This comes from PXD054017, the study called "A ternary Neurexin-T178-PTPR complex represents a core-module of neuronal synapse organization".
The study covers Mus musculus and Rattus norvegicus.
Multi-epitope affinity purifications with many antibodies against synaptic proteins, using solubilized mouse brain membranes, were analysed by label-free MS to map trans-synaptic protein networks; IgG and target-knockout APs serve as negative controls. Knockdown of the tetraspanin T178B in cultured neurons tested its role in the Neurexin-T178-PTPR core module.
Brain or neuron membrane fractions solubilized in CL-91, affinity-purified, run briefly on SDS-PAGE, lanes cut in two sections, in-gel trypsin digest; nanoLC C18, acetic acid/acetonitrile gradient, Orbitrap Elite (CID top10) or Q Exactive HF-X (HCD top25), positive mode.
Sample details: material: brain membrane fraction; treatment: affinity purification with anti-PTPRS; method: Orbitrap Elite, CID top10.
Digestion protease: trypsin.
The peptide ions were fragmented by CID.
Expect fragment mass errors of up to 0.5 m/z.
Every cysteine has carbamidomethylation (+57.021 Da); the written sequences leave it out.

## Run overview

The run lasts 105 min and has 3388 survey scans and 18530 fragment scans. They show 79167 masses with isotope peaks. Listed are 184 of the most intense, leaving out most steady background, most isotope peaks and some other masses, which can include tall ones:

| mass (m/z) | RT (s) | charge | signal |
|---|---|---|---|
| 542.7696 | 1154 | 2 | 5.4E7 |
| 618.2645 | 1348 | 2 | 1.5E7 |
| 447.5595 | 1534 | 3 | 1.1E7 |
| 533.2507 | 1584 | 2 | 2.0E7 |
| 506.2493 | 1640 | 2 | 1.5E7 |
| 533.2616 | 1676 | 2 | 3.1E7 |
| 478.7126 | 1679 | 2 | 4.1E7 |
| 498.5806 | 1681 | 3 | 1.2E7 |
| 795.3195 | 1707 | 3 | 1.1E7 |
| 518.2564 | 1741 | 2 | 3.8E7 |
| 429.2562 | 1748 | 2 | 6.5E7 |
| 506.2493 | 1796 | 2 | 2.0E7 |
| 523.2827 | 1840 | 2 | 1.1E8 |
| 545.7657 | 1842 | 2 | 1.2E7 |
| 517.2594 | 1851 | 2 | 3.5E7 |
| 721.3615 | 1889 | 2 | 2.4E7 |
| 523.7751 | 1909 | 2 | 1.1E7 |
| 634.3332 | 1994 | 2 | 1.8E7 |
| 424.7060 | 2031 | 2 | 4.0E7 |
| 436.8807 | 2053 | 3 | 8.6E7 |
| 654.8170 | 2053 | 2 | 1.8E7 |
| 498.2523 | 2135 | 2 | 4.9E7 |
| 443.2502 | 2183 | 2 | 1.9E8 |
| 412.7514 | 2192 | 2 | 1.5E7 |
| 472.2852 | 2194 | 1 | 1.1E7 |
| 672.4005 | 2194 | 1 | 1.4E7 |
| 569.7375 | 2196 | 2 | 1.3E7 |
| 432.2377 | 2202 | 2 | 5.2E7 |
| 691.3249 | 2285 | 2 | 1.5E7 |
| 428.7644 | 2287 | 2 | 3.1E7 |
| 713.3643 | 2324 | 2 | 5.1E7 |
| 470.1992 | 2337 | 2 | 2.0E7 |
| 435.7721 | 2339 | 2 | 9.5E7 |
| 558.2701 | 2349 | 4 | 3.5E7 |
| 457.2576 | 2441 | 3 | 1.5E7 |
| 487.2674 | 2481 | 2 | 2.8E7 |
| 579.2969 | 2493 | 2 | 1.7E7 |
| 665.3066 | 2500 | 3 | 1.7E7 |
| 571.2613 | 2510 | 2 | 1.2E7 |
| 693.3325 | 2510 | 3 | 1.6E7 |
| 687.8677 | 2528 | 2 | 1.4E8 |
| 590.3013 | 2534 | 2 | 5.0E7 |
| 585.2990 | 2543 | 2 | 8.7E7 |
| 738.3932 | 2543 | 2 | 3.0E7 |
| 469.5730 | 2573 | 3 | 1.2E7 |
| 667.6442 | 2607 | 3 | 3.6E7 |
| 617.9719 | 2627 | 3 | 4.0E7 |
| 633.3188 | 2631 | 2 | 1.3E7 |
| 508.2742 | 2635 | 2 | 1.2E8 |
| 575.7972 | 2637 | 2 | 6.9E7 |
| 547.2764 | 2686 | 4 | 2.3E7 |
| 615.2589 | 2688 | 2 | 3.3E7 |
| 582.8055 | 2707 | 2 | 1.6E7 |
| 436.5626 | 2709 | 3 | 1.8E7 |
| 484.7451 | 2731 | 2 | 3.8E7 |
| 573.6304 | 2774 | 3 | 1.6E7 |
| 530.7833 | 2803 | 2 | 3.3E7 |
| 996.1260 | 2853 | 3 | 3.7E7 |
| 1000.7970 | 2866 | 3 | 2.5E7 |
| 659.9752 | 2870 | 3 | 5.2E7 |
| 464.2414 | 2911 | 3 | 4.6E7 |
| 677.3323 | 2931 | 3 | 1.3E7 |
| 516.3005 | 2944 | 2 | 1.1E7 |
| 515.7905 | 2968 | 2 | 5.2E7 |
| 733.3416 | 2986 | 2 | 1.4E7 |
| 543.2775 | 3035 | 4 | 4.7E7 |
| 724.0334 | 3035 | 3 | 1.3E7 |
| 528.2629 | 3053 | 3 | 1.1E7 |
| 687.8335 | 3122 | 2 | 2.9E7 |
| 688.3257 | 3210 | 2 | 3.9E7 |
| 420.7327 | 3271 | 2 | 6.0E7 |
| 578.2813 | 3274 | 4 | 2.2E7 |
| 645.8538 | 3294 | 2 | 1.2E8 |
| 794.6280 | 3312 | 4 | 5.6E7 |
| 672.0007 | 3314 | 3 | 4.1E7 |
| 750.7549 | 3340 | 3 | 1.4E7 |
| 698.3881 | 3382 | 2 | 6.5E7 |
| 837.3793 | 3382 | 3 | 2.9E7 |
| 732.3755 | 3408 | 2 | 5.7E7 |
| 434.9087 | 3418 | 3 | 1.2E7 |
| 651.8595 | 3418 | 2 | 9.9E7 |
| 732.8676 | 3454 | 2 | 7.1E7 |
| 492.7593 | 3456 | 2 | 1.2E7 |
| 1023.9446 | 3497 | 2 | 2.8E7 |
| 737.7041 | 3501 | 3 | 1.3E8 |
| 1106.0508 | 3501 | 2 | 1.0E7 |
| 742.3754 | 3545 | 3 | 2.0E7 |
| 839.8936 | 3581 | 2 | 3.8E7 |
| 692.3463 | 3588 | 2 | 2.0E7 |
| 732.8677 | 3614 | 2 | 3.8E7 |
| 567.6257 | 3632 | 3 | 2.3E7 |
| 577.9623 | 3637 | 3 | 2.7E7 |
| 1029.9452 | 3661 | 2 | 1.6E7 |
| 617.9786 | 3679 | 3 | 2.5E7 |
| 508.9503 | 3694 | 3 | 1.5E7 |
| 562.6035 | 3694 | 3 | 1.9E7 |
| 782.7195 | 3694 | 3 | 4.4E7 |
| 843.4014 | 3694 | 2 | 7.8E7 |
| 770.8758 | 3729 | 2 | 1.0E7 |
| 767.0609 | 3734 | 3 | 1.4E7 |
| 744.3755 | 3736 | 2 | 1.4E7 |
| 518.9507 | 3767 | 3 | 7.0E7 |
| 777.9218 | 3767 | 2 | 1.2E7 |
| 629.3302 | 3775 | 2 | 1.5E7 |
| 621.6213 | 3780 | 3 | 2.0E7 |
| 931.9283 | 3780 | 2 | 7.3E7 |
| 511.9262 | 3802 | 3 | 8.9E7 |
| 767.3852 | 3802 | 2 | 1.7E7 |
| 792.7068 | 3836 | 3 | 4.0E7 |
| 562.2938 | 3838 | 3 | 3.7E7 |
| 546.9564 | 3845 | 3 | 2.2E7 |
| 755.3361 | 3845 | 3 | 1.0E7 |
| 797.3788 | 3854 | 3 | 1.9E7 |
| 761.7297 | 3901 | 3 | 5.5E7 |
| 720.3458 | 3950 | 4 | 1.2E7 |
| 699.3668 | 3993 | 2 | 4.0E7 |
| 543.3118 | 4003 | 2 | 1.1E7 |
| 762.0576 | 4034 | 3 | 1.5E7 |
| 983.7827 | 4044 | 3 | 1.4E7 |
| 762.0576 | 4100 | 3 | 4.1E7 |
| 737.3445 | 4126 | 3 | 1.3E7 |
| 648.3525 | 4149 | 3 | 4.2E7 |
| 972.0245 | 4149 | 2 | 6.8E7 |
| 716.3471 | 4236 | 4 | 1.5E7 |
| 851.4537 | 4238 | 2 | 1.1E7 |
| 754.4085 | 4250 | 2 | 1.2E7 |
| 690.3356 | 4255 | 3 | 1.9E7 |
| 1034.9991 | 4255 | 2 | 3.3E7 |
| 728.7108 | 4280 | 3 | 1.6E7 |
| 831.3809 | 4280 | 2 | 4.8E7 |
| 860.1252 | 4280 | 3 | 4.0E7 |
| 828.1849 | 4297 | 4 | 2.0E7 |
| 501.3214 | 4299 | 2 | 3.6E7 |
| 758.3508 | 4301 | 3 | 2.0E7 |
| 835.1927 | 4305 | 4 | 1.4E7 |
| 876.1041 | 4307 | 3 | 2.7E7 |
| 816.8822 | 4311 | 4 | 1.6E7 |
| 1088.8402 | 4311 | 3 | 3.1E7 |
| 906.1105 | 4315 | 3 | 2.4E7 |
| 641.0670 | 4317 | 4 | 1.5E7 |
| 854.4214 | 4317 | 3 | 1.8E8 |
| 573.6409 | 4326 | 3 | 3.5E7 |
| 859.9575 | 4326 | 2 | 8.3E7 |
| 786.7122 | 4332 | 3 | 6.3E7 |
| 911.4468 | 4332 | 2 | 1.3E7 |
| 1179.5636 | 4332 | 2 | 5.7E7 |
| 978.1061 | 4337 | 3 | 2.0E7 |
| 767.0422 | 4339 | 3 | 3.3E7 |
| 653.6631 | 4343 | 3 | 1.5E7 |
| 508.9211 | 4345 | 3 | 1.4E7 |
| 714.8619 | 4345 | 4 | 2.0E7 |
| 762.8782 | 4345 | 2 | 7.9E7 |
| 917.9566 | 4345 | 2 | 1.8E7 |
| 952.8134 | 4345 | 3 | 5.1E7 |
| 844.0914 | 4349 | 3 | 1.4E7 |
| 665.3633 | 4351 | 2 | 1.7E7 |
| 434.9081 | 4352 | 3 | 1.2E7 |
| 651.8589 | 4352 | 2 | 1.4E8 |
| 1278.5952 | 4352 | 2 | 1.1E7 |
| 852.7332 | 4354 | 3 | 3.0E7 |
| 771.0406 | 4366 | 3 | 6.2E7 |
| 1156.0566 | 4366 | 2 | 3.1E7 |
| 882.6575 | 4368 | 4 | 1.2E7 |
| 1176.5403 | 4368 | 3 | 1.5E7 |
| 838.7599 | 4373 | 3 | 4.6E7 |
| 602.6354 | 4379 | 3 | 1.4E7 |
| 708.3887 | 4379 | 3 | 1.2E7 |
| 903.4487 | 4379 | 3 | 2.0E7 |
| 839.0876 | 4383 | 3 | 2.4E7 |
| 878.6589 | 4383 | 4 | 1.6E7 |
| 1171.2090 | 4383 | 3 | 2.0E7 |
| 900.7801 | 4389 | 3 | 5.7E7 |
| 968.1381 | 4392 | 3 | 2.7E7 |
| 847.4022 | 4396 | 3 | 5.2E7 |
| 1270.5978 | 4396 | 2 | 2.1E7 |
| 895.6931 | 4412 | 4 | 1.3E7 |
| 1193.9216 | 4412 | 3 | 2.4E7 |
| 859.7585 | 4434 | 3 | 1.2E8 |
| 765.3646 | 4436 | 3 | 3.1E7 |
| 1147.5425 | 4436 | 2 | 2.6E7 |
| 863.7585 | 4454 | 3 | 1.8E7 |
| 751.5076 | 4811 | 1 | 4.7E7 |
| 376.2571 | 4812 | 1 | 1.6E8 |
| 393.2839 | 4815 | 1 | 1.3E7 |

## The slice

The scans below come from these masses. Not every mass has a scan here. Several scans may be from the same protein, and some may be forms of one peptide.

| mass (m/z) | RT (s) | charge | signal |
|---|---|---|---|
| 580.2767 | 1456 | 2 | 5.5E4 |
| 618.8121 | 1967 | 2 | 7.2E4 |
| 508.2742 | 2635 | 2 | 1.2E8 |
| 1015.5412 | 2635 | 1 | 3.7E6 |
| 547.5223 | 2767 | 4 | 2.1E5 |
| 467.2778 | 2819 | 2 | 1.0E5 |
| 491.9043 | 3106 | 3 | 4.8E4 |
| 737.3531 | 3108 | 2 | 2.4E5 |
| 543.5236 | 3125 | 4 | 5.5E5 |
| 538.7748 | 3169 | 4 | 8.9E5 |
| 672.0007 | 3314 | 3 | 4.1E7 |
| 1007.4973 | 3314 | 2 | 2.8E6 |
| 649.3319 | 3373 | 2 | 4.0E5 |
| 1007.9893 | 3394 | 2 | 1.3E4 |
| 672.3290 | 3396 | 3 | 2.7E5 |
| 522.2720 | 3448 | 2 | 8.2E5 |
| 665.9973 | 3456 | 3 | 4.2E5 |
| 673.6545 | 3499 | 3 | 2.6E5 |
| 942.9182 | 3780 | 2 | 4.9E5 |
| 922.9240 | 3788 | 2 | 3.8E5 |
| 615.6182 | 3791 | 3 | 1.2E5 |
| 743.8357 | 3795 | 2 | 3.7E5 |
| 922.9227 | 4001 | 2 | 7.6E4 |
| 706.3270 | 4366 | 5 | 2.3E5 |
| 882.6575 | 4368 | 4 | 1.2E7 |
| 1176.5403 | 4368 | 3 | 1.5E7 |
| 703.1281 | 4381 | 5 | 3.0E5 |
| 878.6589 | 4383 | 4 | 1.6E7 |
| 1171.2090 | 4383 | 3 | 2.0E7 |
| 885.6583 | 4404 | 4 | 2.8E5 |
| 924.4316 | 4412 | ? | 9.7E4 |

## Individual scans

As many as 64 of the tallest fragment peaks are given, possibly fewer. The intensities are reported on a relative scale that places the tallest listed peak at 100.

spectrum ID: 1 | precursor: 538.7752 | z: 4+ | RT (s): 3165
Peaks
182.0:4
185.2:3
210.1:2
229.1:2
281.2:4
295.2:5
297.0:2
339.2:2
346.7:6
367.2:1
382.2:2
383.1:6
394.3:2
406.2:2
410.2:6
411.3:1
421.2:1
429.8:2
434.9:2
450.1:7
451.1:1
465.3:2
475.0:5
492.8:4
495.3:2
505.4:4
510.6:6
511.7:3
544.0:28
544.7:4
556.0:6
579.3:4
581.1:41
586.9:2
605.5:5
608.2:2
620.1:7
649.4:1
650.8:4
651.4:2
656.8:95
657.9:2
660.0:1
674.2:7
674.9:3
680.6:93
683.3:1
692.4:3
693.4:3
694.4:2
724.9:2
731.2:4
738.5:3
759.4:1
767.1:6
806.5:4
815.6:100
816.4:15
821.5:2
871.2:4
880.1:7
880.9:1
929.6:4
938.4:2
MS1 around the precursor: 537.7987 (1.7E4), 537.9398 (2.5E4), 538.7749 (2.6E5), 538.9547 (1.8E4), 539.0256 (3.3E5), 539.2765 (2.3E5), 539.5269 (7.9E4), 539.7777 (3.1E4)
Peak labels: no ion series assigned
Top hit: none found

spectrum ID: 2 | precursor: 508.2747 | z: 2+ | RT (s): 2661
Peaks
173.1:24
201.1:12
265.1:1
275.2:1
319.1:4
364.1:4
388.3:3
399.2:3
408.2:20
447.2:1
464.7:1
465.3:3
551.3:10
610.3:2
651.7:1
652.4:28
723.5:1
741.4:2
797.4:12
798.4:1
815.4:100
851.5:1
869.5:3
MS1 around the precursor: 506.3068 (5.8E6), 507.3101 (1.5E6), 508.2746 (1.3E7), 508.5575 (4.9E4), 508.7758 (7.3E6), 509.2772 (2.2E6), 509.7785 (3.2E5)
Peak labels:
- y2, 275.2
- y3, 388.3
- y4, 551.3
- y5, 652.4
- y6, 815.4
- y6^2, 408.2
- b2, 201.1
- b3, 364.1
- b4, 465.3
- b6, 741.4
- b7, 869.5
- y6-18, 797.4
- y6-18^2, 399.2
- b4-18, 447.2
- b5-18, 610.3
- b7-18, 851.5
- a2, 173.1
Top hit: SLYTYIQK, 99%
From: Receptor-type tyrosine-protein phosphatase S (Ptprs, B0V2N1, Mus musculus)

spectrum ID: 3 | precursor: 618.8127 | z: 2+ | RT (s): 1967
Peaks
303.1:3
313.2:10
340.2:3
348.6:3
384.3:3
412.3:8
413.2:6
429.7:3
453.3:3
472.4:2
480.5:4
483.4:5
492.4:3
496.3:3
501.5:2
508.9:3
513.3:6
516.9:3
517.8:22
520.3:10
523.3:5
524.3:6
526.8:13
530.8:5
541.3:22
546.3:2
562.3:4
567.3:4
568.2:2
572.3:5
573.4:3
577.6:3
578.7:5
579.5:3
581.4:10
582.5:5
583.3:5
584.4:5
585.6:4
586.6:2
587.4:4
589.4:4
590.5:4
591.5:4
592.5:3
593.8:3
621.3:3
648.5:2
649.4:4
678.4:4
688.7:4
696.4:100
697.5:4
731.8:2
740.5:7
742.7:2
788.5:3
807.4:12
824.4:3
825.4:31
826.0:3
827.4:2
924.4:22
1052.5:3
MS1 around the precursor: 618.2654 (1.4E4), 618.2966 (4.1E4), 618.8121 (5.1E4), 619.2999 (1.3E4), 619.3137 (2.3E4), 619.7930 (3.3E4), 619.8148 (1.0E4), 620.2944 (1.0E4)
Peak labels:
- y7, 696.4
- y8, 825.4
- y9, 924.4
- y10, 1052.5
- y10^2, 526.8
- b3, 313.2
- b4, 412.3
- b5, 541.3
- b8, 824.4
- y10-18^2, 517.8
- b5-18, 523.3
- b6-17, 621.3
- a4, 384.3
- a5, 513.3
- b11^2 or y6-18, 581.4
- b8-17 or y8-18, 807.4
- y7+i, 697.5
Top hit: LAQVEPGEHVTG, 99%
From: Receptor-type tyrosine-protein phosphatase S (Ptprs, B0V2N1, Mus musculus)

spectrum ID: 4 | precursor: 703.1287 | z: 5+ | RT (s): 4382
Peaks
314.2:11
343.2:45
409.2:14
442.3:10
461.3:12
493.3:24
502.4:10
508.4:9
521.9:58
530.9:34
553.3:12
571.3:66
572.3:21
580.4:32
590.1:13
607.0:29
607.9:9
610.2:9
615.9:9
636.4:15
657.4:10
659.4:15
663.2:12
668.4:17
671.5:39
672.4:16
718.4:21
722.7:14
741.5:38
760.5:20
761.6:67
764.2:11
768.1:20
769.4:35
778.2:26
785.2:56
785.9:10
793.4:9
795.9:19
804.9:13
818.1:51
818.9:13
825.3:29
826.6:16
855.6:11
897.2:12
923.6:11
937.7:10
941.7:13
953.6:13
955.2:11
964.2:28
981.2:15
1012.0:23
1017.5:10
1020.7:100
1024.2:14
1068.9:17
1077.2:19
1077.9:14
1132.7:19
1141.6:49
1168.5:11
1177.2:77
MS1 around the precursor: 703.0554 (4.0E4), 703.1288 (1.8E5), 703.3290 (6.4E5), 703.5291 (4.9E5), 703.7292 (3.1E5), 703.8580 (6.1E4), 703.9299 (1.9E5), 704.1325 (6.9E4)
Peak labels:
- y3, 343.2
- y4, 442.3
- y5, 571.3
- y9^2, 502.4
- y10^2, 530.9
- y11^2, 580.4
- y12^2, 615.9
- y15^2, 793.4
- b3, 409.2
- b4, 508.4
- b5, 636.4
- b16^2, 964.2
- b17^2, 1020.7
- b18^2, 1077.2
- b19^2, 1141.6
- b20^2, 1177.2
- y5-18, 553.3
- y8-18, 825.3
- b19-18^2, 1132.7
- y5+i, 572.3
Top hit: NYMVQTEDQYGFIHEALLEAVGCGNTEVPAR, 99%
From: Receptor-type tyrosine-protein phosphatase S (Ptprs, B0V2N1, Mus musculus)

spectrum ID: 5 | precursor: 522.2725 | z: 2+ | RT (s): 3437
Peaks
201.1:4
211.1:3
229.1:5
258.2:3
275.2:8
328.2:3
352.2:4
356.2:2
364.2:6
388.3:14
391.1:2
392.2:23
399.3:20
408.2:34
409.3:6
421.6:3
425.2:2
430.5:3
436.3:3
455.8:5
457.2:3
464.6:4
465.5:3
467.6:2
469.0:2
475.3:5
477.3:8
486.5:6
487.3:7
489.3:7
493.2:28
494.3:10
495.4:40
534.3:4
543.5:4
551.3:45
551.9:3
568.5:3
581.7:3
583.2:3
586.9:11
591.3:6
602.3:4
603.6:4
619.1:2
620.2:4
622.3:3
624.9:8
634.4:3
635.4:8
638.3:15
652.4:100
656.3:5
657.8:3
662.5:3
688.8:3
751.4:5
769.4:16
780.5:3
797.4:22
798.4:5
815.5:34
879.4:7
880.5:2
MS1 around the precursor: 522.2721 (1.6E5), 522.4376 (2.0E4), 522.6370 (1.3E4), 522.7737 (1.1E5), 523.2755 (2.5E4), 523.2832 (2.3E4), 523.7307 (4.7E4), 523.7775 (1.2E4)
Relative to scan 2, the neutral mass is about 28.00 Da heavier. The peaks in common include that scan's y2, y3, y4, y5, y6 and y6^2. Shifted by that mass: scan 2's b2 to 229.1, b3 to 392.2, b4 to 493.2, b6 to 769.4.
Peak labels:
- y2, 275.2
- y3, 388.3
- y4, 551.3
- y5, 652.4
- y6, 815.5
- y6^2, 408.2
- b2, 229.1
- b3, 392.2
- b4, 493.2
- b5, 656.3
- b6, 769.4
- y2-17, 258.2
- y4-17, 534.3
- y5-18, 634.4
- y5-17, 635.4
- y6-18, 797.4
- y6-18^2, 399.3
- b2-18, 211.1
- b4-18, 475.3
- b5-18, 638.3
- b6-18, 751.4
- b7-18, 879.4
- a2, 201.1
- a3, 364.2
- b4+i, 494.3
Top hit: (fo)-SLYTYIQK, 75% / S(fo)LYTYIQK, 10%
From: Receptor-type tyrosine-protein phosphatase S (Ptprs, B0V2N1, Mus musculus)

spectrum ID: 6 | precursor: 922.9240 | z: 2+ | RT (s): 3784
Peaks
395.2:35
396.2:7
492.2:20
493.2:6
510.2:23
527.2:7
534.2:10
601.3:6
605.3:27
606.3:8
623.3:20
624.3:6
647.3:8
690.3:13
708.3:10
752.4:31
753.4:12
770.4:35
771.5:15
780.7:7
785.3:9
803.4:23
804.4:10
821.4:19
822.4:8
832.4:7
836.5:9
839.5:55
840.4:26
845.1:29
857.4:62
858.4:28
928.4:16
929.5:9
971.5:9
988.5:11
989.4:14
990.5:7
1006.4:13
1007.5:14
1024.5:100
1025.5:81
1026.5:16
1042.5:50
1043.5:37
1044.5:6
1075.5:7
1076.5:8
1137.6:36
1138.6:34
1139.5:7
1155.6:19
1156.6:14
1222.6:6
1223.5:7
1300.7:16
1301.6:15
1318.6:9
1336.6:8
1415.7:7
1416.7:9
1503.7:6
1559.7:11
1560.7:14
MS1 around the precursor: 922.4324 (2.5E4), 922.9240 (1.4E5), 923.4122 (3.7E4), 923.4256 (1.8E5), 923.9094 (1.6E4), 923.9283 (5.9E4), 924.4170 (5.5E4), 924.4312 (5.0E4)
Peak labels:
- y3, 395.2
- y4, 510.2
- y5, 623.3
- y6, 770.4
- y7, 839.5
- y9, 1024.5
- y10, 1137.6
- y11, 1300.7
- y12, 1415.7
- y14, 1559.7
- y15^2, 845.1
- b7, 708.3
- b8, 821.4
- b10, 1006.4
- b11, 1075.5
- b12, 1222.6
- y4-18, 492.2
- y5-18, 605.3
- y9-17, 1007.5
- b6-18, 527.2
- b7-18, 690.3
- b8-18, 803.4
- b10-18, 988.5
- b10-17, 989.4
- b13-17, 1318.6
- y3+i, 396.2
- y5+i, 624.3
- y6+i, 771.5
- b8-18+i, 804.4
- y7+i, 840.4
- b10-17+i, 990.5
- y9+i, 1025.5
- y11+i, 1301.6
Top hit: GVEGSDYINAS(-h2o)FIDGYR, 35% / GVEGSD(-h2o)YINASFIDGYR, 10% / GVEGSD(-h2o)YINASFLDGYR, 10% / GVEGSDYINASFID(-h2o)GYR, 10%
From: Receptor-type tyrosine-protein phosphatase S (Ptprs, B0V2N1, Mus musculus) (or a close relative), if the peptide is right

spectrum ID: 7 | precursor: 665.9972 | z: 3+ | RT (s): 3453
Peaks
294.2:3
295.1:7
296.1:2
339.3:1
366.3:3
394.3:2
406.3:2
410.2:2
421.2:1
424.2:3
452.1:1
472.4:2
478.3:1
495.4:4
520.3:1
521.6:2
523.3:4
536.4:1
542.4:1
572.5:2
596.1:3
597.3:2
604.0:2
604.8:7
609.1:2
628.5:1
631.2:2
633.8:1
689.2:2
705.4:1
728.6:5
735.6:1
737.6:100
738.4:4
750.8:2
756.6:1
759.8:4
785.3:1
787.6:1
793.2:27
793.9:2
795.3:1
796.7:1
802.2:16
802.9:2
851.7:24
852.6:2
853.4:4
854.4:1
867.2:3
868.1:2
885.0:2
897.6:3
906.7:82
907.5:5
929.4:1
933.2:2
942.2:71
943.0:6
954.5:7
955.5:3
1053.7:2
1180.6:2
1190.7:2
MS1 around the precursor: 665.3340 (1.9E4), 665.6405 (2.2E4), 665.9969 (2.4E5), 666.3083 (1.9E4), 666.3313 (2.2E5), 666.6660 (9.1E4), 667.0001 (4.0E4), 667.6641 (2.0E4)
Peak labels:
- y2, 294.2
- y7, 853.4
- y8, 954.5
- y9, 1053.7
- y10^2, 596.1
- y13^2, 737.6
- y14^2, 793.2
- y16^2, 906.7
- y17^2, 942.2
- b5, 523.3
- b9^2, 472.4
- b11^2, 572.5
- b16^2, 851.7
- y3-17, 406.3
- y16-18^2, 897.6
- b3-18, 295.1
- b4-18, 394.3
- y7+i, 854.4
- y8+i, 955.5
Top hit: LAQVE(-h2o)PGEHVTGMELEFK, 65%
From: Receptor-type tyrosine-protein phosphatase S (Ptprs, B0V2N1, Mus musculus), if the peptide is right

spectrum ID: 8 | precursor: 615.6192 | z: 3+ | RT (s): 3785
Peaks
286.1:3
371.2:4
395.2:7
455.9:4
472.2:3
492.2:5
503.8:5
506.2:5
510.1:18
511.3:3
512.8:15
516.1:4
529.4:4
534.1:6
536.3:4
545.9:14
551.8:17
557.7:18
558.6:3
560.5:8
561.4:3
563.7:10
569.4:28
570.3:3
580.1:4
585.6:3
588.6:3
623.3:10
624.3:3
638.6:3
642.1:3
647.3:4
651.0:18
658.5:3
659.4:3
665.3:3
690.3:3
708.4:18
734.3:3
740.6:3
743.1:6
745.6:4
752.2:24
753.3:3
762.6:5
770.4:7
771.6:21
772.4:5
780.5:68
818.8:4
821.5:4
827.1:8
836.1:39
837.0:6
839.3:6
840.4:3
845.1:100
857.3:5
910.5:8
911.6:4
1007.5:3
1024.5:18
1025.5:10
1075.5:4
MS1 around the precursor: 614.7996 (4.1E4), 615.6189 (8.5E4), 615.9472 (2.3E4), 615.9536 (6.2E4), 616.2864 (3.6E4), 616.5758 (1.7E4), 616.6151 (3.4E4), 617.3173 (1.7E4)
Peak labels:
- y3, 395.2
- y4, 510.1
- y5, 623.3
- y6, 770.4
- y7, 839.3
- y8, 910.5
- y9, 1024.5
- y9^2, 512.8
- y10^2, 569.4
- y11^2, 651.0
- y12^2, 708.4
- y13^2, 752.2
- y14^2, 780.5
- y15^2, 845.1
- b3, 286.1
- b11, 1075.5
- b16^2, 836.1
- y4-18, 492.2
- y14-18^2, 771.6
- y4+i, 511.3
- y5+i, 624.3
- y7+i, 840.4
- y8+i, 911.6
- y9+i, 1025.5
Top hit: GVEGSDYINAS(-h2o)FIDGYR, 45% / GVEGSDYINAS(-h2o)FLDGYR, 45%
From: Receptor-type tyrosine-protein phosphatase S (Ptprs, B0V2N1, Mus musculus) (or a close relative)

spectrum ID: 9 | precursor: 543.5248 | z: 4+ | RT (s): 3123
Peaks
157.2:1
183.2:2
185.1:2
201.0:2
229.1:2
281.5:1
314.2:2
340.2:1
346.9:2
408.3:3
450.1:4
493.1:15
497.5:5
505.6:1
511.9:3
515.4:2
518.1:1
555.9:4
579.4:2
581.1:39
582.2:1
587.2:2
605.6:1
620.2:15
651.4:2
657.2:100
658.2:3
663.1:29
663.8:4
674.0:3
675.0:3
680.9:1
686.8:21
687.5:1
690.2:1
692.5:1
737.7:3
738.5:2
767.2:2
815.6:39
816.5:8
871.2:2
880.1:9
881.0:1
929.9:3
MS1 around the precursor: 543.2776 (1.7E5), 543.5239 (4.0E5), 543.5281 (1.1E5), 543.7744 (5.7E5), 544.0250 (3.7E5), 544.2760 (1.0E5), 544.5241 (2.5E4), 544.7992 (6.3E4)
Peak labels:
- y3, 450.1
- y4, 579.4
- y9^2, 555.9
- y11^2, 674.0
- y12^3, 493.1
- y13^3, 511.9
- y14^2, 815.6
- y15^2, 880.1
- y15^3, 587.2
- y16^3, 620.2
- y17^3, 663.1
- y18^3, 686.8
- b2, 185.1
- y17-18^3, 657.2
Top hit: LAQ(deam)VEPGEHVTGMELEFKR, 80% / LAQVEPGEHVTGMELEFKR picked at isotope +1, 10%
From: Receptor-type tyrosine-protein phosphatase S (Ptprs, B0V2N1, Mus musculus)

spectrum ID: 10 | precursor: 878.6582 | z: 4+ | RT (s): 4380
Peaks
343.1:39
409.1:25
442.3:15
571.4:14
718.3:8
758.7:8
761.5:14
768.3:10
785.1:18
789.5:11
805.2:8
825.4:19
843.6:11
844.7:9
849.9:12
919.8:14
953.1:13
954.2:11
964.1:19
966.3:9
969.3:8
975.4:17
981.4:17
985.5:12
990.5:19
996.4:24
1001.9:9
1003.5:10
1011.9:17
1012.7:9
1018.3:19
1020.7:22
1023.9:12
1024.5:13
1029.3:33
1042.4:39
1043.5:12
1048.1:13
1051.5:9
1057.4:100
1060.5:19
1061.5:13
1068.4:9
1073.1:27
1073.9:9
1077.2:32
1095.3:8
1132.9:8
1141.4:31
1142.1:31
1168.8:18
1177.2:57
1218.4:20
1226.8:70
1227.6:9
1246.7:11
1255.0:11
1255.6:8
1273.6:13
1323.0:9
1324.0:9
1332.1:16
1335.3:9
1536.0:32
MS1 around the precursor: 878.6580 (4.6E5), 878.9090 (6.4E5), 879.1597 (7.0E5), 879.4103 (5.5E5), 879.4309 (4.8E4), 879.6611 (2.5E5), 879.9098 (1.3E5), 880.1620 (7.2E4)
Same neutral mass as scan 4, in a different charge state and at about the same time. Shared peaks include scan 4's b16^2, b17^2, b18^2, b19^2, b20^2, y3, y4 and y5.
Peak labels:
- y3, 343.1
- y4, 442.3
- y5, 571.4
- y8, 843.6
- y9, 1003.5
- y10, 1060.5
- b3, 409.1
- b8, 981.4
- b16^2, 964.1
- b17^2, 1020.7
- b18^2, 1077.2
- b19^2, 1141.4
- b20^2, 1177.2
- b21^2, 1226.8
- b22^2, 1255.0
- b23^2, 1335.3
- b27^2, 1536.0
- y7-18, 768.3
- y8-18, 825.4
- y9-18, 985.5
- y10-18, 1042.4
- y10-18+i, 1043.5
- y10+i, 1061.5
Top hit: NYMVQTEDQYGFIHEALLEAVGCGNTEVPAR, 99%
From: Receptor-type tyrosine-protein phosphatase S (Ptprs, B0V2N1, Mus musculus)

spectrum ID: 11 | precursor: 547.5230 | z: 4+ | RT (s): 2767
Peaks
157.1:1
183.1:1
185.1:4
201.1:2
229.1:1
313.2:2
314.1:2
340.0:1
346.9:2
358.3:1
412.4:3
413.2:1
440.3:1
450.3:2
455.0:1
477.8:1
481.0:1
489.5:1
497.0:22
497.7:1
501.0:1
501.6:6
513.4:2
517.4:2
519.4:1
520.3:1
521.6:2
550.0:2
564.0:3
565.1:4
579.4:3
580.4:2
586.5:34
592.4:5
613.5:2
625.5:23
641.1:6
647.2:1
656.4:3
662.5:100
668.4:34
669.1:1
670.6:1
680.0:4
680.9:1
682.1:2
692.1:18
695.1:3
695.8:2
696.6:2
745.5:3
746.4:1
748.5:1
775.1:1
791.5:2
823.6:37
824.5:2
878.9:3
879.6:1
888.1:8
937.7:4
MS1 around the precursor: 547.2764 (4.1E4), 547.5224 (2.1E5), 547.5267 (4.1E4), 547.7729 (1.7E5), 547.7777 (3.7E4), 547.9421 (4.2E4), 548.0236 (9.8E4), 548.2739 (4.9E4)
Peak labels:
- y3, 450.3
- y4, 579.4
- y5^2, 346.9
- y9^2, 564.0
- y10^2, 613.5
- y11^2, 682.1
- y14^2, 823.6
- y15^2, 888.1
- y15^3, 592.4
- y16^2, 937.7
- y16^3, 625.5
- y18^3, 692.1
- b2, 185.1
- y15-18^3, 586.5
- y17-18^3, 662.5
- y17^3 or a7, 668.4
Top hit: LAQ(deam)VEPGEHVTGM(ox)ELEFKR, 70% / LAQVEPGEHVTGM(ox)ELEFKR picked at isotope +1, 20%
From: Receptor-type tyrosine-protein phosphatase S (Ptprs, B0V2N1, Mus musculus)

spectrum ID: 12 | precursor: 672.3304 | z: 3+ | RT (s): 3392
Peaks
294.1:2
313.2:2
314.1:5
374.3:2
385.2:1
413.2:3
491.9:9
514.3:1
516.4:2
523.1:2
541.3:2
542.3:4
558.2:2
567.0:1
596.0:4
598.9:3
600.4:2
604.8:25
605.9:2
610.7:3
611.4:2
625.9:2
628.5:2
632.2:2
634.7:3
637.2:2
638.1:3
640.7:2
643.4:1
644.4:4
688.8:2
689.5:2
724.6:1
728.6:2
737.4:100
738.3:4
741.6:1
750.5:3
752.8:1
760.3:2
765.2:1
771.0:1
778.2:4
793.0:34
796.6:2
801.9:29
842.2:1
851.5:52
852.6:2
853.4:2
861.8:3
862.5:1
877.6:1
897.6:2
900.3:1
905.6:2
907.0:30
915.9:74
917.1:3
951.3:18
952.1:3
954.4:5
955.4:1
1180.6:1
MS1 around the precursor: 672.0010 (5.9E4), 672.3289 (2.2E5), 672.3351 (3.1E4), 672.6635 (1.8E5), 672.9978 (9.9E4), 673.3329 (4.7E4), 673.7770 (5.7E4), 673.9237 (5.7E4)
Peak labels:
- y2, 294.1
- y7, 853.4
- y8, 954.4
- y10^2, 596.0
- y12^2, 688.8
- y13^2, 737.4
- y13^3, 491.9
- y14^2, 801.9
- y15^2, 851.5
- y16^2, 915.9
- y17^2, 951.3
- b3, 314.1
- b4, 413.2
- b5, 542.3
- y14-18^2, 793.0
- y16-18^2, 907.0
- y8+i, 955.4
Top hit: LAQ(deam)VEPGEHVTGMELEFK, 98%
From: Receptor-type tyrosine-protein phosphatase S (Ptprs, B0V2N1, Mus musculus)

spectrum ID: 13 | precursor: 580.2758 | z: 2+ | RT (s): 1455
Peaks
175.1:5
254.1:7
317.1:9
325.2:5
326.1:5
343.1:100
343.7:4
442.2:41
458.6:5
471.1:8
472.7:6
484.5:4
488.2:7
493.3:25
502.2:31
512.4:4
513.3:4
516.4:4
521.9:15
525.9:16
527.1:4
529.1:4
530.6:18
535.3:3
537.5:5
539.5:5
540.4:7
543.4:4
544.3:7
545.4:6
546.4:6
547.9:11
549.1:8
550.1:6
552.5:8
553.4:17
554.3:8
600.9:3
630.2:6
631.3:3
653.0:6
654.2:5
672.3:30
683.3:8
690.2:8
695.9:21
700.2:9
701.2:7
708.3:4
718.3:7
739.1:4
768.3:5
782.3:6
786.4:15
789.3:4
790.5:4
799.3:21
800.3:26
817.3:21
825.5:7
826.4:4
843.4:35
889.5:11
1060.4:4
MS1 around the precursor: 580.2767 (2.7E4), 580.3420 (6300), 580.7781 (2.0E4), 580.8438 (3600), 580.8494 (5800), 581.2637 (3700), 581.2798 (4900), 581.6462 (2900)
Against scan 10, the neutral mass is about 2352.07 Da lighter. The peaks in common include scan 10's y3, y4, y8 and y10.
Peak labels:
- y1, 175.1
- y3, 343.1
- y4, 442.2
- y6, 672.3
- y7, 786.4
- y8, 843.4
- y9^2, 502.2
- y10, 1060.4
- y10^2, 530.6
- b3, 317.1
- b5, 488.2
- b7, 718.3
- b8, 817.3
- y3-18, 325.2
- y3-17, 326.1
- y5-18, 553.4
- y6-18, 654.2
- y7-18, 768.3
- y9-18^2, 493.3
- y10-18^2, 521.9
- b5-17, 471.1
- b7-18, 700.2
- b8-18, 799.3
- b8-17, 800.3
- a8, 789.3
Top hit: VGCGNTEVPAR, 99%
From: Receptor-type tyrosine-protein phosphatase S (Ptprs, B0V2N1, Mus musculus)

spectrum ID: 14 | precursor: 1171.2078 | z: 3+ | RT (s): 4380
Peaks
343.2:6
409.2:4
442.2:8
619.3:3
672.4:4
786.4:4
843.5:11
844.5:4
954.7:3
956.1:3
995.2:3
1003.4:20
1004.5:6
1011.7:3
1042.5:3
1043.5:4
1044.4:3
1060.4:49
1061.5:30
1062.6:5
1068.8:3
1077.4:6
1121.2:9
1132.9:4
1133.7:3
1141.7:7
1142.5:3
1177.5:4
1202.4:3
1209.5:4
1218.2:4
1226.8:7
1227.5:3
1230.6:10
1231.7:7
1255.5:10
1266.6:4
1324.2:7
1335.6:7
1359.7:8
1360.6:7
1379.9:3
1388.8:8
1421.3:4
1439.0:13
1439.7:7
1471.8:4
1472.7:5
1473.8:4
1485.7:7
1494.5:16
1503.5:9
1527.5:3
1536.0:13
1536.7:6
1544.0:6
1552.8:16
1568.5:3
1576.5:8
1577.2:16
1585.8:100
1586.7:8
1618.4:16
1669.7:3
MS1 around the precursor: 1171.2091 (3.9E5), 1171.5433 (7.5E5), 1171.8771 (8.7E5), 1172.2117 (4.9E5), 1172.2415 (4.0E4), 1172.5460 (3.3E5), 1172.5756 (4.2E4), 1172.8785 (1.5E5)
Same neutral mass as scan 10, at another charge and at about the same time. Shared peaks include that scan's b3, b21^2, b27^2, y3, y4, y8, y9 and y10.
Peak labels:
- y3, 343.2
- y4, 442.2
- y6, 672.4
- y7, 786.4
- y8, 843.5
- y9, 1003.4
- y10, 1060.4
- y12, 1230.6
- y13, 1359.7
- y14, 1472.7
- y15, 1585.8
- y26^2, 1439.0
- b3, 409.2
- b21^2, 1226.8
- b27^2, 1536.0
- y10-18, 1042.5
- y10-17, 1043.5
- y27-17^2, 1494.5
- b5-17, 619.3
- b10-17 or b22^2, 1255.5
- b28-18^2 or b28-17^2, 1576.5
- y8+i, 844.5
- y9+i, 1004.5
- y10+i, 1061.5
- y12+i, 1231.7
- y13+i, 1360.6
- y14+i, 1473.8
- y15+i, 1586.7
Top hit: NYMVQTEDQYGFIHEALLEAVGCGNTEVPAR, 99%
From: Receptor-type tyrosine-protein phosphatase S (Ptprs, B0V2N1, Mus musculus)

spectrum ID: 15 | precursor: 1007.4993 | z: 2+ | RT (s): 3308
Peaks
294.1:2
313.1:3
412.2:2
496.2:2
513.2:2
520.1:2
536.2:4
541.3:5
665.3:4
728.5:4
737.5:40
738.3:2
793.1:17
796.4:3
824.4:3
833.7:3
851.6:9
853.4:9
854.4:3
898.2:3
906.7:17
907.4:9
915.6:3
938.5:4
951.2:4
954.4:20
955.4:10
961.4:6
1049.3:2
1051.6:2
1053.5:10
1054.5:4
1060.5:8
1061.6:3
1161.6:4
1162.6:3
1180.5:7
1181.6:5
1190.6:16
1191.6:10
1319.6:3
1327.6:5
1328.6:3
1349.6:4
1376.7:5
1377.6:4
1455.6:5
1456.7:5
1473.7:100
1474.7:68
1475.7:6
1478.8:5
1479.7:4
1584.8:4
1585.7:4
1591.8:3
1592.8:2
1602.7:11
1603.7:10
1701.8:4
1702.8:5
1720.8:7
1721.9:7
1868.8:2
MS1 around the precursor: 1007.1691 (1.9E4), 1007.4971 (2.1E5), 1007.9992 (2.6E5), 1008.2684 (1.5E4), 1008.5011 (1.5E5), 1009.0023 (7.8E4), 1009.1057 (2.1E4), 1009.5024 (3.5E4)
Against scan 12, the neutral mass is about 0.99 Da lighter. The peaks in common include that scan's y2, y7, y8, y13^2, y15^2, y16^2 and y17^2.
Peak labels:
- y2, 294.1
- y4, 536.2
- y5, 665.3
- y7, 853.4
- y8, 954.4
- y9, 1053.5
- y10, 1190.6
- y11, 1319.6
- y12, 1376.7
- y13, 1473.7
- y13^2, 737.5
- y14, 1602.7
- y15, 1701.8
- y15^2, 851.6
- y16^2, 915.6
- y17^2, 951.2
- b3, 313.1
- b4, 412.2
- b5, 541.3
- b8, 824.4
- b9, 961.4
- b10, 1060.5
- b11, 1161.6
- b13, 1349.6
- b14, 1478.8
- b15, 1591.8
- b16, 1720.8
- y13-18, 1455.6
- y13-18^2, 728.5
- y14-18, 1584.8
- y14-17, 1585.7
- y14-18^2, 793.1
- y16-18^2, 906.7
- a5, 513.2
- y7+i, 854.4
- y8+i, 955.4
- y9+i, 1054.5
- b10+i, 1061.6
- b11+i, 1162.6
- y10+i, 1191.6
- y12+i, 1377.6
- y13+i, 1474.7
- b14+i, 1479.7
- b15+i, 1592.8
- y14+i, 1603.7
- b16+i, 1721.9
Top hit: LAQVEPGEHVTGMELEFK, 99%
From: Receptor-type tyrosine-protein phosphatase S (Ptprs, B0V2N1, Mus musculus)

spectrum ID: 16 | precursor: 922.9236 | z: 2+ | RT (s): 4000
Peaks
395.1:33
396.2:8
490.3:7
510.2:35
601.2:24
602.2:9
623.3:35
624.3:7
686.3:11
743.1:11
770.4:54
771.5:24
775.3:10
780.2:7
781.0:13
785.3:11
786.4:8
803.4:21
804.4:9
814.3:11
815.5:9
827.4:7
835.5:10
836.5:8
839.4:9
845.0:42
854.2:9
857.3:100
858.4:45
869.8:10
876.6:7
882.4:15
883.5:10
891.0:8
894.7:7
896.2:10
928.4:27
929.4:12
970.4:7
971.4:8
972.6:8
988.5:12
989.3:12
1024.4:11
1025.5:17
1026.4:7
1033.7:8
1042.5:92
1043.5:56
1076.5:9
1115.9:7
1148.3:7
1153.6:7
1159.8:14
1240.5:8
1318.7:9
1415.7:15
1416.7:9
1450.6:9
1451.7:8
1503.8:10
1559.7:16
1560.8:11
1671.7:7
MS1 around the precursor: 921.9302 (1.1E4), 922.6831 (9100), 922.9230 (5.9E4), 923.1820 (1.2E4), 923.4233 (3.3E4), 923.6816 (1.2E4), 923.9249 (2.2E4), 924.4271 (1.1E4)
Peak labels:
- y3, 395.1
- y4, 510.2
- y5, 623.3
- y6, 770.4
- y7, 857.3
- y8, 928.4
- y9, 1042.5
- y11, 1318.7
- y12, 1415.7
- y14, 1559.7
- y14^2, 780.2
- y15^2, 845.0
- y16^2, 894.7
- b8, 803.4
- b10, 988.5
- b14, 1450.6
- y7-18, 839.4
- y9-18, 1024.4
- y9-17, 1025.5
- y15-17, 1671.7
- b8-18, 785.3
- b10-18, 970.4
- b10-17, 971.4
- a8, 775.3
- y3+i, 396.2
- y5+i, 624.3
- y6+i, 771.5
- b8+i, 804.4
- y7+i, 858.4
- y8+i, 929.4
- y9-17+i, 1026.4
- y9+i, 1043.5
- y12+i, 1416.7
- b14+i, 1451.7
- y14+i, 1560.8
Top hit: GVEGSD(-h2o)YINASFIDGYR, 60% / GVEGS(-h2o)DYINASFIDGYR, 10% / GVEGS(-h2o)DYINASFLDGYR, 10%
From: Receptor-type tyrosine-protein phosphatase S (Ptprs, B0V2N1, Mus musculus) (or a close relative)

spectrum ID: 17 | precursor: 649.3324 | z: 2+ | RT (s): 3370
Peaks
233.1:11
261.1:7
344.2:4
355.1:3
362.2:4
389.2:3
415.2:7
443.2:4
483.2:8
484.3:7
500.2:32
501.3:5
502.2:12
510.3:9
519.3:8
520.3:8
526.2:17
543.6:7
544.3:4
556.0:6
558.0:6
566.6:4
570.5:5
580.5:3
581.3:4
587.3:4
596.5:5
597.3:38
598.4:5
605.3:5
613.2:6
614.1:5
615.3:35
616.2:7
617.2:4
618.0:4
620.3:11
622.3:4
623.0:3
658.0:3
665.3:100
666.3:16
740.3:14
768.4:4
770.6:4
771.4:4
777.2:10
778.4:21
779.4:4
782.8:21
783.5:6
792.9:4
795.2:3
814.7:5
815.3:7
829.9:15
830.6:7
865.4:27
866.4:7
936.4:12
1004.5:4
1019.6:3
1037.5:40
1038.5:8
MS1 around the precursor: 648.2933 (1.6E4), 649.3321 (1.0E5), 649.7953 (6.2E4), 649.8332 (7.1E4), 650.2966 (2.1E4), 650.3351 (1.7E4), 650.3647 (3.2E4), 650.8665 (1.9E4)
Peak labels:
- y5, 665.3
- y6, 778.4
- y7, 865.4
- y8, 936.4
- y9, 1037.5
- y9^2, 519.3
- b2, 261.1
- b3, 362.2
- b9, 1004.5
- y9-18, 1019.6
- y9-18^2, 510.3
- b3-18, 344.2
- b4-18, 415.2
- b5-18, 502.2
- b6-18, 615.3
- a2, 233.1
- b6-18+i, 616.2
- y5+i, 666.3
- y6+i, 779.4
- y7+i, 866.4
- y9+i, 1038.5
Top hit: FITASLPCNKF, 99%
From: Receptor-type tyrosine-protein phosphatase S (Ptprs, B0V2N1, Mus musculus)

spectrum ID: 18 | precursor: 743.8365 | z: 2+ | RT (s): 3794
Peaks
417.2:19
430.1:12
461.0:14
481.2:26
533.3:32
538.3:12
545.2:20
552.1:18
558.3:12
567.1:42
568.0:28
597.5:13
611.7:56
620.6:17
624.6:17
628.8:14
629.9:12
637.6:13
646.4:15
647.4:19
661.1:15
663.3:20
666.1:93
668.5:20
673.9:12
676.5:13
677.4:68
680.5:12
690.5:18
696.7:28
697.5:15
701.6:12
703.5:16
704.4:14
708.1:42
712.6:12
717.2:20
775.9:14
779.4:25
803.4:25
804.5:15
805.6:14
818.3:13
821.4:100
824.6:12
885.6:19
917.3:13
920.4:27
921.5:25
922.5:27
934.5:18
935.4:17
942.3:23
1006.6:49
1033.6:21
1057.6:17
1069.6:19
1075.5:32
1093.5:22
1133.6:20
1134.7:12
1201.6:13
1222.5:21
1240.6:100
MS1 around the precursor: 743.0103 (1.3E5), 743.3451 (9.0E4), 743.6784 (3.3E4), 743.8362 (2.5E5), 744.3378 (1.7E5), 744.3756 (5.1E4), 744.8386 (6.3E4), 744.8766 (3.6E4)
Peak labels:
- y4, 481.2
- y5, 552.1
- y6, 666.1
- y7, 779.4
- y8, 942.3
- y9, 1057.6
- y11, 1201.6
- b5, 430.1
- b6, 545.2
- b7, 708.1
- b8, 821.4
- b10, 1006.6
- b11, 1093.5
- b12, 1240.6
- b8-18, 803.4
- b11-18, 1075.5
- b12-18, 1222.5
- b8-18+i, 804.5
Top hit: GVEGSDYINASFID, 50% / GVEGSDYINASFLD, 50%
From: Receptor-type tyrosine-protein phosphatase S (Ptprs, B0V2N1, Mus musculus) (or a close relative)

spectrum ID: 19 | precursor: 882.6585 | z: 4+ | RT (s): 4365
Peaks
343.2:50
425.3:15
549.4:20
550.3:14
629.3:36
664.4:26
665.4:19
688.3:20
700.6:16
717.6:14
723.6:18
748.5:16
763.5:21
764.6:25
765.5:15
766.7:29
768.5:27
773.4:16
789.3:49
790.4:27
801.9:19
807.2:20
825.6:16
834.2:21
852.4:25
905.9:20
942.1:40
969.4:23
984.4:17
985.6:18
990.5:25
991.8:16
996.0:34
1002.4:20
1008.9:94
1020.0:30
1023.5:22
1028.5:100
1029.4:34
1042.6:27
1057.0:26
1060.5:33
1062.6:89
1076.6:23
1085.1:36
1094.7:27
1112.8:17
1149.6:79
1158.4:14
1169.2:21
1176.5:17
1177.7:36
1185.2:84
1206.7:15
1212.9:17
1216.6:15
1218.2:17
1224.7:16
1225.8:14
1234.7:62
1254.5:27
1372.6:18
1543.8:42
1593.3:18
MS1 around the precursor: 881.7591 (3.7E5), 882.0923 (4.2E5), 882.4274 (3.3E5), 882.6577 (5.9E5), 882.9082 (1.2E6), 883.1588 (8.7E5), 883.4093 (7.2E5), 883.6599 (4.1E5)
Against scan 4, this peptide measures about 16.00 Da heavier. Recurring here: scan 4's y3. Shifted by that mass, divided by the ion's charge: that scan's b17^2 to 1028.5, b18^2 to 1085.1, b19^2 to 1149.6, b20^2 to 1185.2.
Peak labels:
- y3, 343.2
- y10, 1060.5
- y22^3, 801.9
- y27^3, 1002.4
- b17^2, 1028.5
- b18^2, 1085.1
- b19^2, 1149.6
- b20^2, 1185.2
- b21^2, 1234.7
- b27^2, 1543.8
- b28^2, 1593.3
- a8, 969.4
- b3 or y4-17, 425.3
Top hit: NYM(ox)VQTEDQYGFIHEALLEAVGCGNTEVPAR, 90%
From: Receptor-type tyrosine-protein phosphatase S (Ptprs, B0V2N1, Mus musculus)

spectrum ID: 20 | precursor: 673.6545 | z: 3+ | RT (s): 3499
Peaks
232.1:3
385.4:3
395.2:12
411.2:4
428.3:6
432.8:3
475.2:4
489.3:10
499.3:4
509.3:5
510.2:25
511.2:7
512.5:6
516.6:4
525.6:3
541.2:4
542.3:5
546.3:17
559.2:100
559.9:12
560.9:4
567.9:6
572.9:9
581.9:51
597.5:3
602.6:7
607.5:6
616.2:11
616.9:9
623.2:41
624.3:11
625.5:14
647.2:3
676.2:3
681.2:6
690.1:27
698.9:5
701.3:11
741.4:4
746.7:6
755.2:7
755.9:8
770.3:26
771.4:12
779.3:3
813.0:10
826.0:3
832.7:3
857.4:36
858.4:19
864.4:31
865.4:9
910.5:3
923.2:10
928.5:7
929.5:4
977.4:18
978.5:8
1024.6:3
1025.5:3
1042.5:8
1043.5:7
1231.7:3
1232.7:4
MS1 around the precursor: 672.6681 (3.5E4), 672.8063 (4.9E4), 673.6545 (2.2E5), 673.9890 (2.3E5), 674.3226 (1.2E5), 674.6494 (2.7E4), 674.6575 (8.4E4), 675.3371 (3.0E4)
Peak labels:
- y3, 395.2
- y4, 510.2
- y5, 623.2
- y6, 770.3
- y7, 857.4
- y8, 928.5
- y9, 1042.5
- b5, 499.3
- b7, 701.3
- b8, 864.4
- b8^2, 432.8
- b9, 977.4
- b9^2, 489.3
- b10^2, 546.3
- b11^2, 581.9
- b12^2, 625.5
- b13^2, 698.9
- b15^2, 813.0
- b11-18^2, 572.9
- b12-18^2, 616.2
- b13-18^2, 690.1
- b17^2 or y17-18^2, 923.2
- y4+i, 511.2
- y5+i, 624.3
- y6+i, 771.4
- y7+i, 858.4
- b8+i, 865.4
- y8+i, 929.5
- b9+i, 978.5
- y9+i, 1043.5
Top hit: RGVEGSDYINASFIDGYR, 50% / RGVEGSDYINASFLDGYR, 50%
From: Receptor-type tyrosine-protein phosphatase S (Ptprs, B0V2N1, Mus musculus) (or a close relative)

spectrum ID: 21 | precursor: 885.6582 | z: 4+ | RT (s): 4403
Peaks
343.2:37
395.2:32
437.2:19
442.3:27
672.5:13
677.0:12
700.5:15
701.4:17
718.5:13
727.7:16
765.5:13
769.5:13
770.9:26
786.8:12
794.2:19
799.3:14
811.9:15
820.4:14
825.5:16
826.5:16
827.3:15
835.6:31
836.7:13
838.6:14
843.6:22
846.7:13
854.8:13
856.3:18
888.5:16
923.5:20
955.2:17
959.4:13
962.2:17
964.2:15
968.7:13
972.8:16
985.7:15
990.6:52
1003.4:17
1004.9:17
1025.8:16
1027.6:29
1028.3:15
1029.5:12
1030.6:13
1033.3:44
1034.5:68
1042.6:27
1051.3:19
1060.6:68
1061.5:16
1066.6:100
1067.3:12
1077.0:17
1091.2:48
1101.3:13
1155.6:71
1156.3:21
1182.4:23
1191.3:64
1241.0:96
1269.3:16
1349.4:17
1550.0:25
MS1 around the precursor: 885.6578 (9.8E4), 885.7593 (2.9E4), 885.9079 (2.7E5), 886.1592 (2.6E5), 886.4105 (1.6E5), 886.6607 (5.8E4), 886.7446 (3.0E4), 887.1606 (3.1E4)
Peak labels:
- y3, 343.2
- y4, 442.3
- y6, 672.5
- y8, 843.6
- y9, 1003.4
- y10, 1060.6
- y18^2, 962.2
- b3, 437.2
- b6, 765.5
- b17^2, 1034.5
- b18^2, 1091.2
- b19^2, 1155.6
- b20^2, 1191.3
- b21^2, 1241.0
- b22^2, 1269.3
- b23^2, 1349.4
- b27^2, 1550.0
- y8-18, 825.5
- y8-17, 826.5
- y10+i, 1061.5
Top hit: (fo)-NYMVQTEDQYGFIHEALLEAVGCGNTEVPAR, 30% / NYMVQT(fo)EDQYGFIHEALLEAVGCGNTEVPAR, 25%
From: Receptor-type tyrosine-protein phosphatase S (Ptprs, B0V2N1, Mus musculus), if the peptide is right

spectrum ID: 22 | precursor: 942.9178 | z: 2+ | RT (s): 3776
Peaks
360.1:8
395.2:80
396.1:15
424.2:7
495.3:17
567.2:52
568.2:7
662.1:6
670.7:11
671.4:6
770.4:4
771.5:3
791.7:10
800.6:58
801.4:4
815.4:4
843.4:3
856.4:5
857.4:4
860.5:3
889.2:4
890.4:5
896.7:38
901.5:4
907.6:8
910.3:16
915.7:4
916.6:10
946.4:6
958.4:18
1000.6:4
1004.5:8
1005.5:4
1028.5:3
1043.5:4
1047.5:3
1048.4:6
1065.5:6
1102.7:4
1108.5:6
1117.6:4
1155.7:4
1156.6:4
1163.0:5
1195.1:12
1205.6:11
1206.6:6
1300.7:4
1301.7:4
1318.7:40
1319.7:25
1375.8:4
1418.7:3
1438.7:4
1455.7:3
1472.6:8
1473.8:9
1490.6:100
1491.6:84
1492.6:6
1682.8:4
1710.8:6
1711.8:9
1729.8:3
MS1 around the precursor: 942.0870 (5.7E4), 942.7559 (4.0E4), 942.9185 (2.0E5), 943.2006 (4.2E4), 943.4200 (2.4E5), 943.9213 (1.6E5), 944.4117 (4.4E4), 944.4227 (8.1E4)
Peak labels: no ion series assigned
Top hit: not identified

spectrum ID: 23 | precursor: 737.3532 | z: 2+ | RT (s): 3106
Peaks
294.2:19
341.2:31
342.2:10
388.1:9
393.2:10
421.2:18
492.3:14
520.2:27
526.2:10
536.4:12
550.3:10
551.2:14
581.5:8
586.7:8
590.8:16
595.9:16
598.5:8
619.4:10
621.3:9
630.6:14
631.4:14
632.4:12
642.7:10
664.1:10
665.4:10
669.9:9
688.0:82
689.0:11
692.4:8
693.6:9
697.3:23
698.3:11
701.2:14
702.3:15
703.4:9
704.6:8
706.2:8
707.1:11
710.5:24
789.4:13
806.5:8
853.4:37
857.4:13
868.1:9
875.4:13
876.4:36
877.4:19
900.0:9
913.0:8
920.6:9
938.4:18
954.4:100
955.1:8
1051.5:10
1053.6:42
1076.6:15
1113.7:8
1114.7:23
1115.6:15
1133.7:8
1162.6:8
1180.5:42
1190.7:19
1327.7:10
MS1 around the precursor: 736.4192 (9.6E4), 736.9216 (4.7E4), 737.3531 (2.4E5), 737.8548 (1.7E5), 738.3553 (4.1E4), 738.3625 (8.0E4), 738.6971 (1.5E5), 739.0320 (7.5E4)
Against scan 15, this peptide measures about 540.29 Da lighter. The peaks in common include that scan's y2, y4, y5, y7, y8, y9 and y10. Moved by the same mass: scan 15's b9 to 421.2 (b4 here), b10 to 520.2 (b5 here), b11 to 621.3 (b6 here), b14 to 938.4 (b9 here), b15 to 1051.5 (b10 here).
Peak labels:
- y2, 294.2
- y4, 536.4
- y5, 665.4
- y7, 853.4
- y8, 954.4
- y9, 1053.6
- y10, 1190.7
- y10^2, 595.9
- b4, 421.2
- b5, 520.2
- b6, 621.3
- b9, 938.4
- b10, 1051.5
- b11, 1180.5
- b11-18, 1162.6
- a4, 393.2
- a5, 492.3
Top hit: PGEHVTGMELEFK, 99%
From: Receptor-type tyrosine-protein phosphatase S (Ptprs, B0V2N1, Mus musculus)

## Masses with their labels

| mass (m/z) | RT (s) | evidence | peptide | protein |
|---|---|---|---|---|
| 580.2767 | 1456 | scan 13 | VGCGNTEVPAR | Ptprs |
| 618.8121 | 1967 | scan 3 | LAQVEPGEHVTG | Ptprs |
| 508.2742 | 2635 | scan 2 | SLYTYIQK | Ptprs |
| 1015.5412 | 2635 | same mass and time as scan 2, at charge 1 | SLYTYIQK | Ptprs |
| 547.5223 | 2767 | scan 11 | LAQ(deam)VEPGEHVTGM(ox)ELEFKR (uncertain) | Ptprs |
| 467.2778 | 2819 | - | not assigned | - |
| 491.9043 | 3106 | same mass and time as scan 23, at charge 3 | PGEHVTGMELEFK | Ptprs |
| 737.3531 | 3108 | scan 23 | PGEHVTGMELEFK | Ptprs |
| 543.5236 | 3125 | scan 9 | LAQ(deam)VEPGEHVTGMELEFKR (uncertain) | Ptprs |
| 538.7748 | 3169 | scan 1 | not assigned | - |
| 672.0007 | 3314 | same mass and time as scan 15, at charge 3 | LAQVEPGEHVTGMELEFK | Ptprs |
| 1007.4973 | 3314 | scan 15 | LAQVEPGEHVTGMELEFK | Ptprs |
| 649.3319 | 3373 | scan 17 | FITASLPCNKF | Ptprs |
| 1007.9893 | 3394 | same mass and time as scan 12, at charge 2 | LAQ(deam)VEPGEHVTGMELEFK | Ptprs |
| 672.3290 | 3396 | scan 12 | LAQ(deam)VEPGEHVTGMELEFK | Ptprs |
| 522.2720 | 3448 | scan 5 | (fo)-SLYTYIQK (site uncertain) | Ptprs |
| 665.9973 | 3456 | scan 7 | LAQVE(-h2o)PGEHVTGMELEFK (uncertain) | Ptprs, if the peptide is right |
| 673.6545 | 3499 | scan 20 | RGVEGSDYINASFIDGYR (I or L uncertain) | Ptprs (or a close relative) |
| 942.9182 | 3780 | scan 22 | not assigned | - |
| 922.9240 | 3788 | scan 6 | GVEGSDYINAS(-h2o)FIDGYR (only a guess) | Ptprs (or a close relative), if the peptide is right |
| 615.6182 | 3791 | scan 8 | GVEGSDYINAS(-h2o)FIDGYR (I or L uncertain) | Ptprs (or a close relative) |
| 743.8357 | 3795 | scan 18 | GVEGSDYINASFID (I or L uncertain) | Ptprs (or a close relative) |
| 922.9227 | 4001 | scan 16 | GVEGSD(-h2o)YINASFIDGYR (site uncertain) | Ptprs (or a close relative) |
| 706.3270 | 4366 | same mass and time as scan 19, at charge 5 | NYM(ox)VQTEDQYGFIHEALLEAVGCGNTEVPAR | Ptprs |
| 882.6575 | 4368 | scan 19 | NYM(ox)VQTEDQYGFIHEALLEAVGCGNTEVPAR | Ptprs |
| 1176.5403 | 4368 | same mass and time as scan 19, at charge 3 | NYM(ox)VQTEDQYGFIHEALLEAVGCGNTEVPAR | Ptprs |
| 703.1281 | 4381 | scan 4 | NYMVQTEDQYGFIHEALLEAVGCGNTEVPAR | Ptprs |
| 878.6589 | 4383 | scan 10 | NYMVQTEDQYGFIHEALLEAVGCGNTEVPAR | Ptprs |
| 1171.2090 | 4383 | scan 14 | NYMVQTEDQYGFIHEALLEAVGCGNTEVPAR | Ptprs |
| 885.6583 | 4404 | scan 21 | (fo)-NYMVQTEDQYGFIHEALLEAVGCGNTEVPAR (only a guess) | Ptprs, if the peptide is right |
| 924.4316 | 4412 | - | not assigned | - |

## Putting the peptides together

- Scans 2, 3, 4, 5, 8, 9, 10, 11, 12, 13, 14, 15, 16, 17, 18, 19, 20 and 23: 11 peptides of Receptor-type tyrosine-protein phosphatase S (Ptprs, B0V2N1, Mus musculus). These scans cover residues 1588-1645, 1656-1666 and 1687-1704 of its 1907 residues. 3 of the peptides could also come from a close relative. Scans 6, 7 and 21 may belong here too.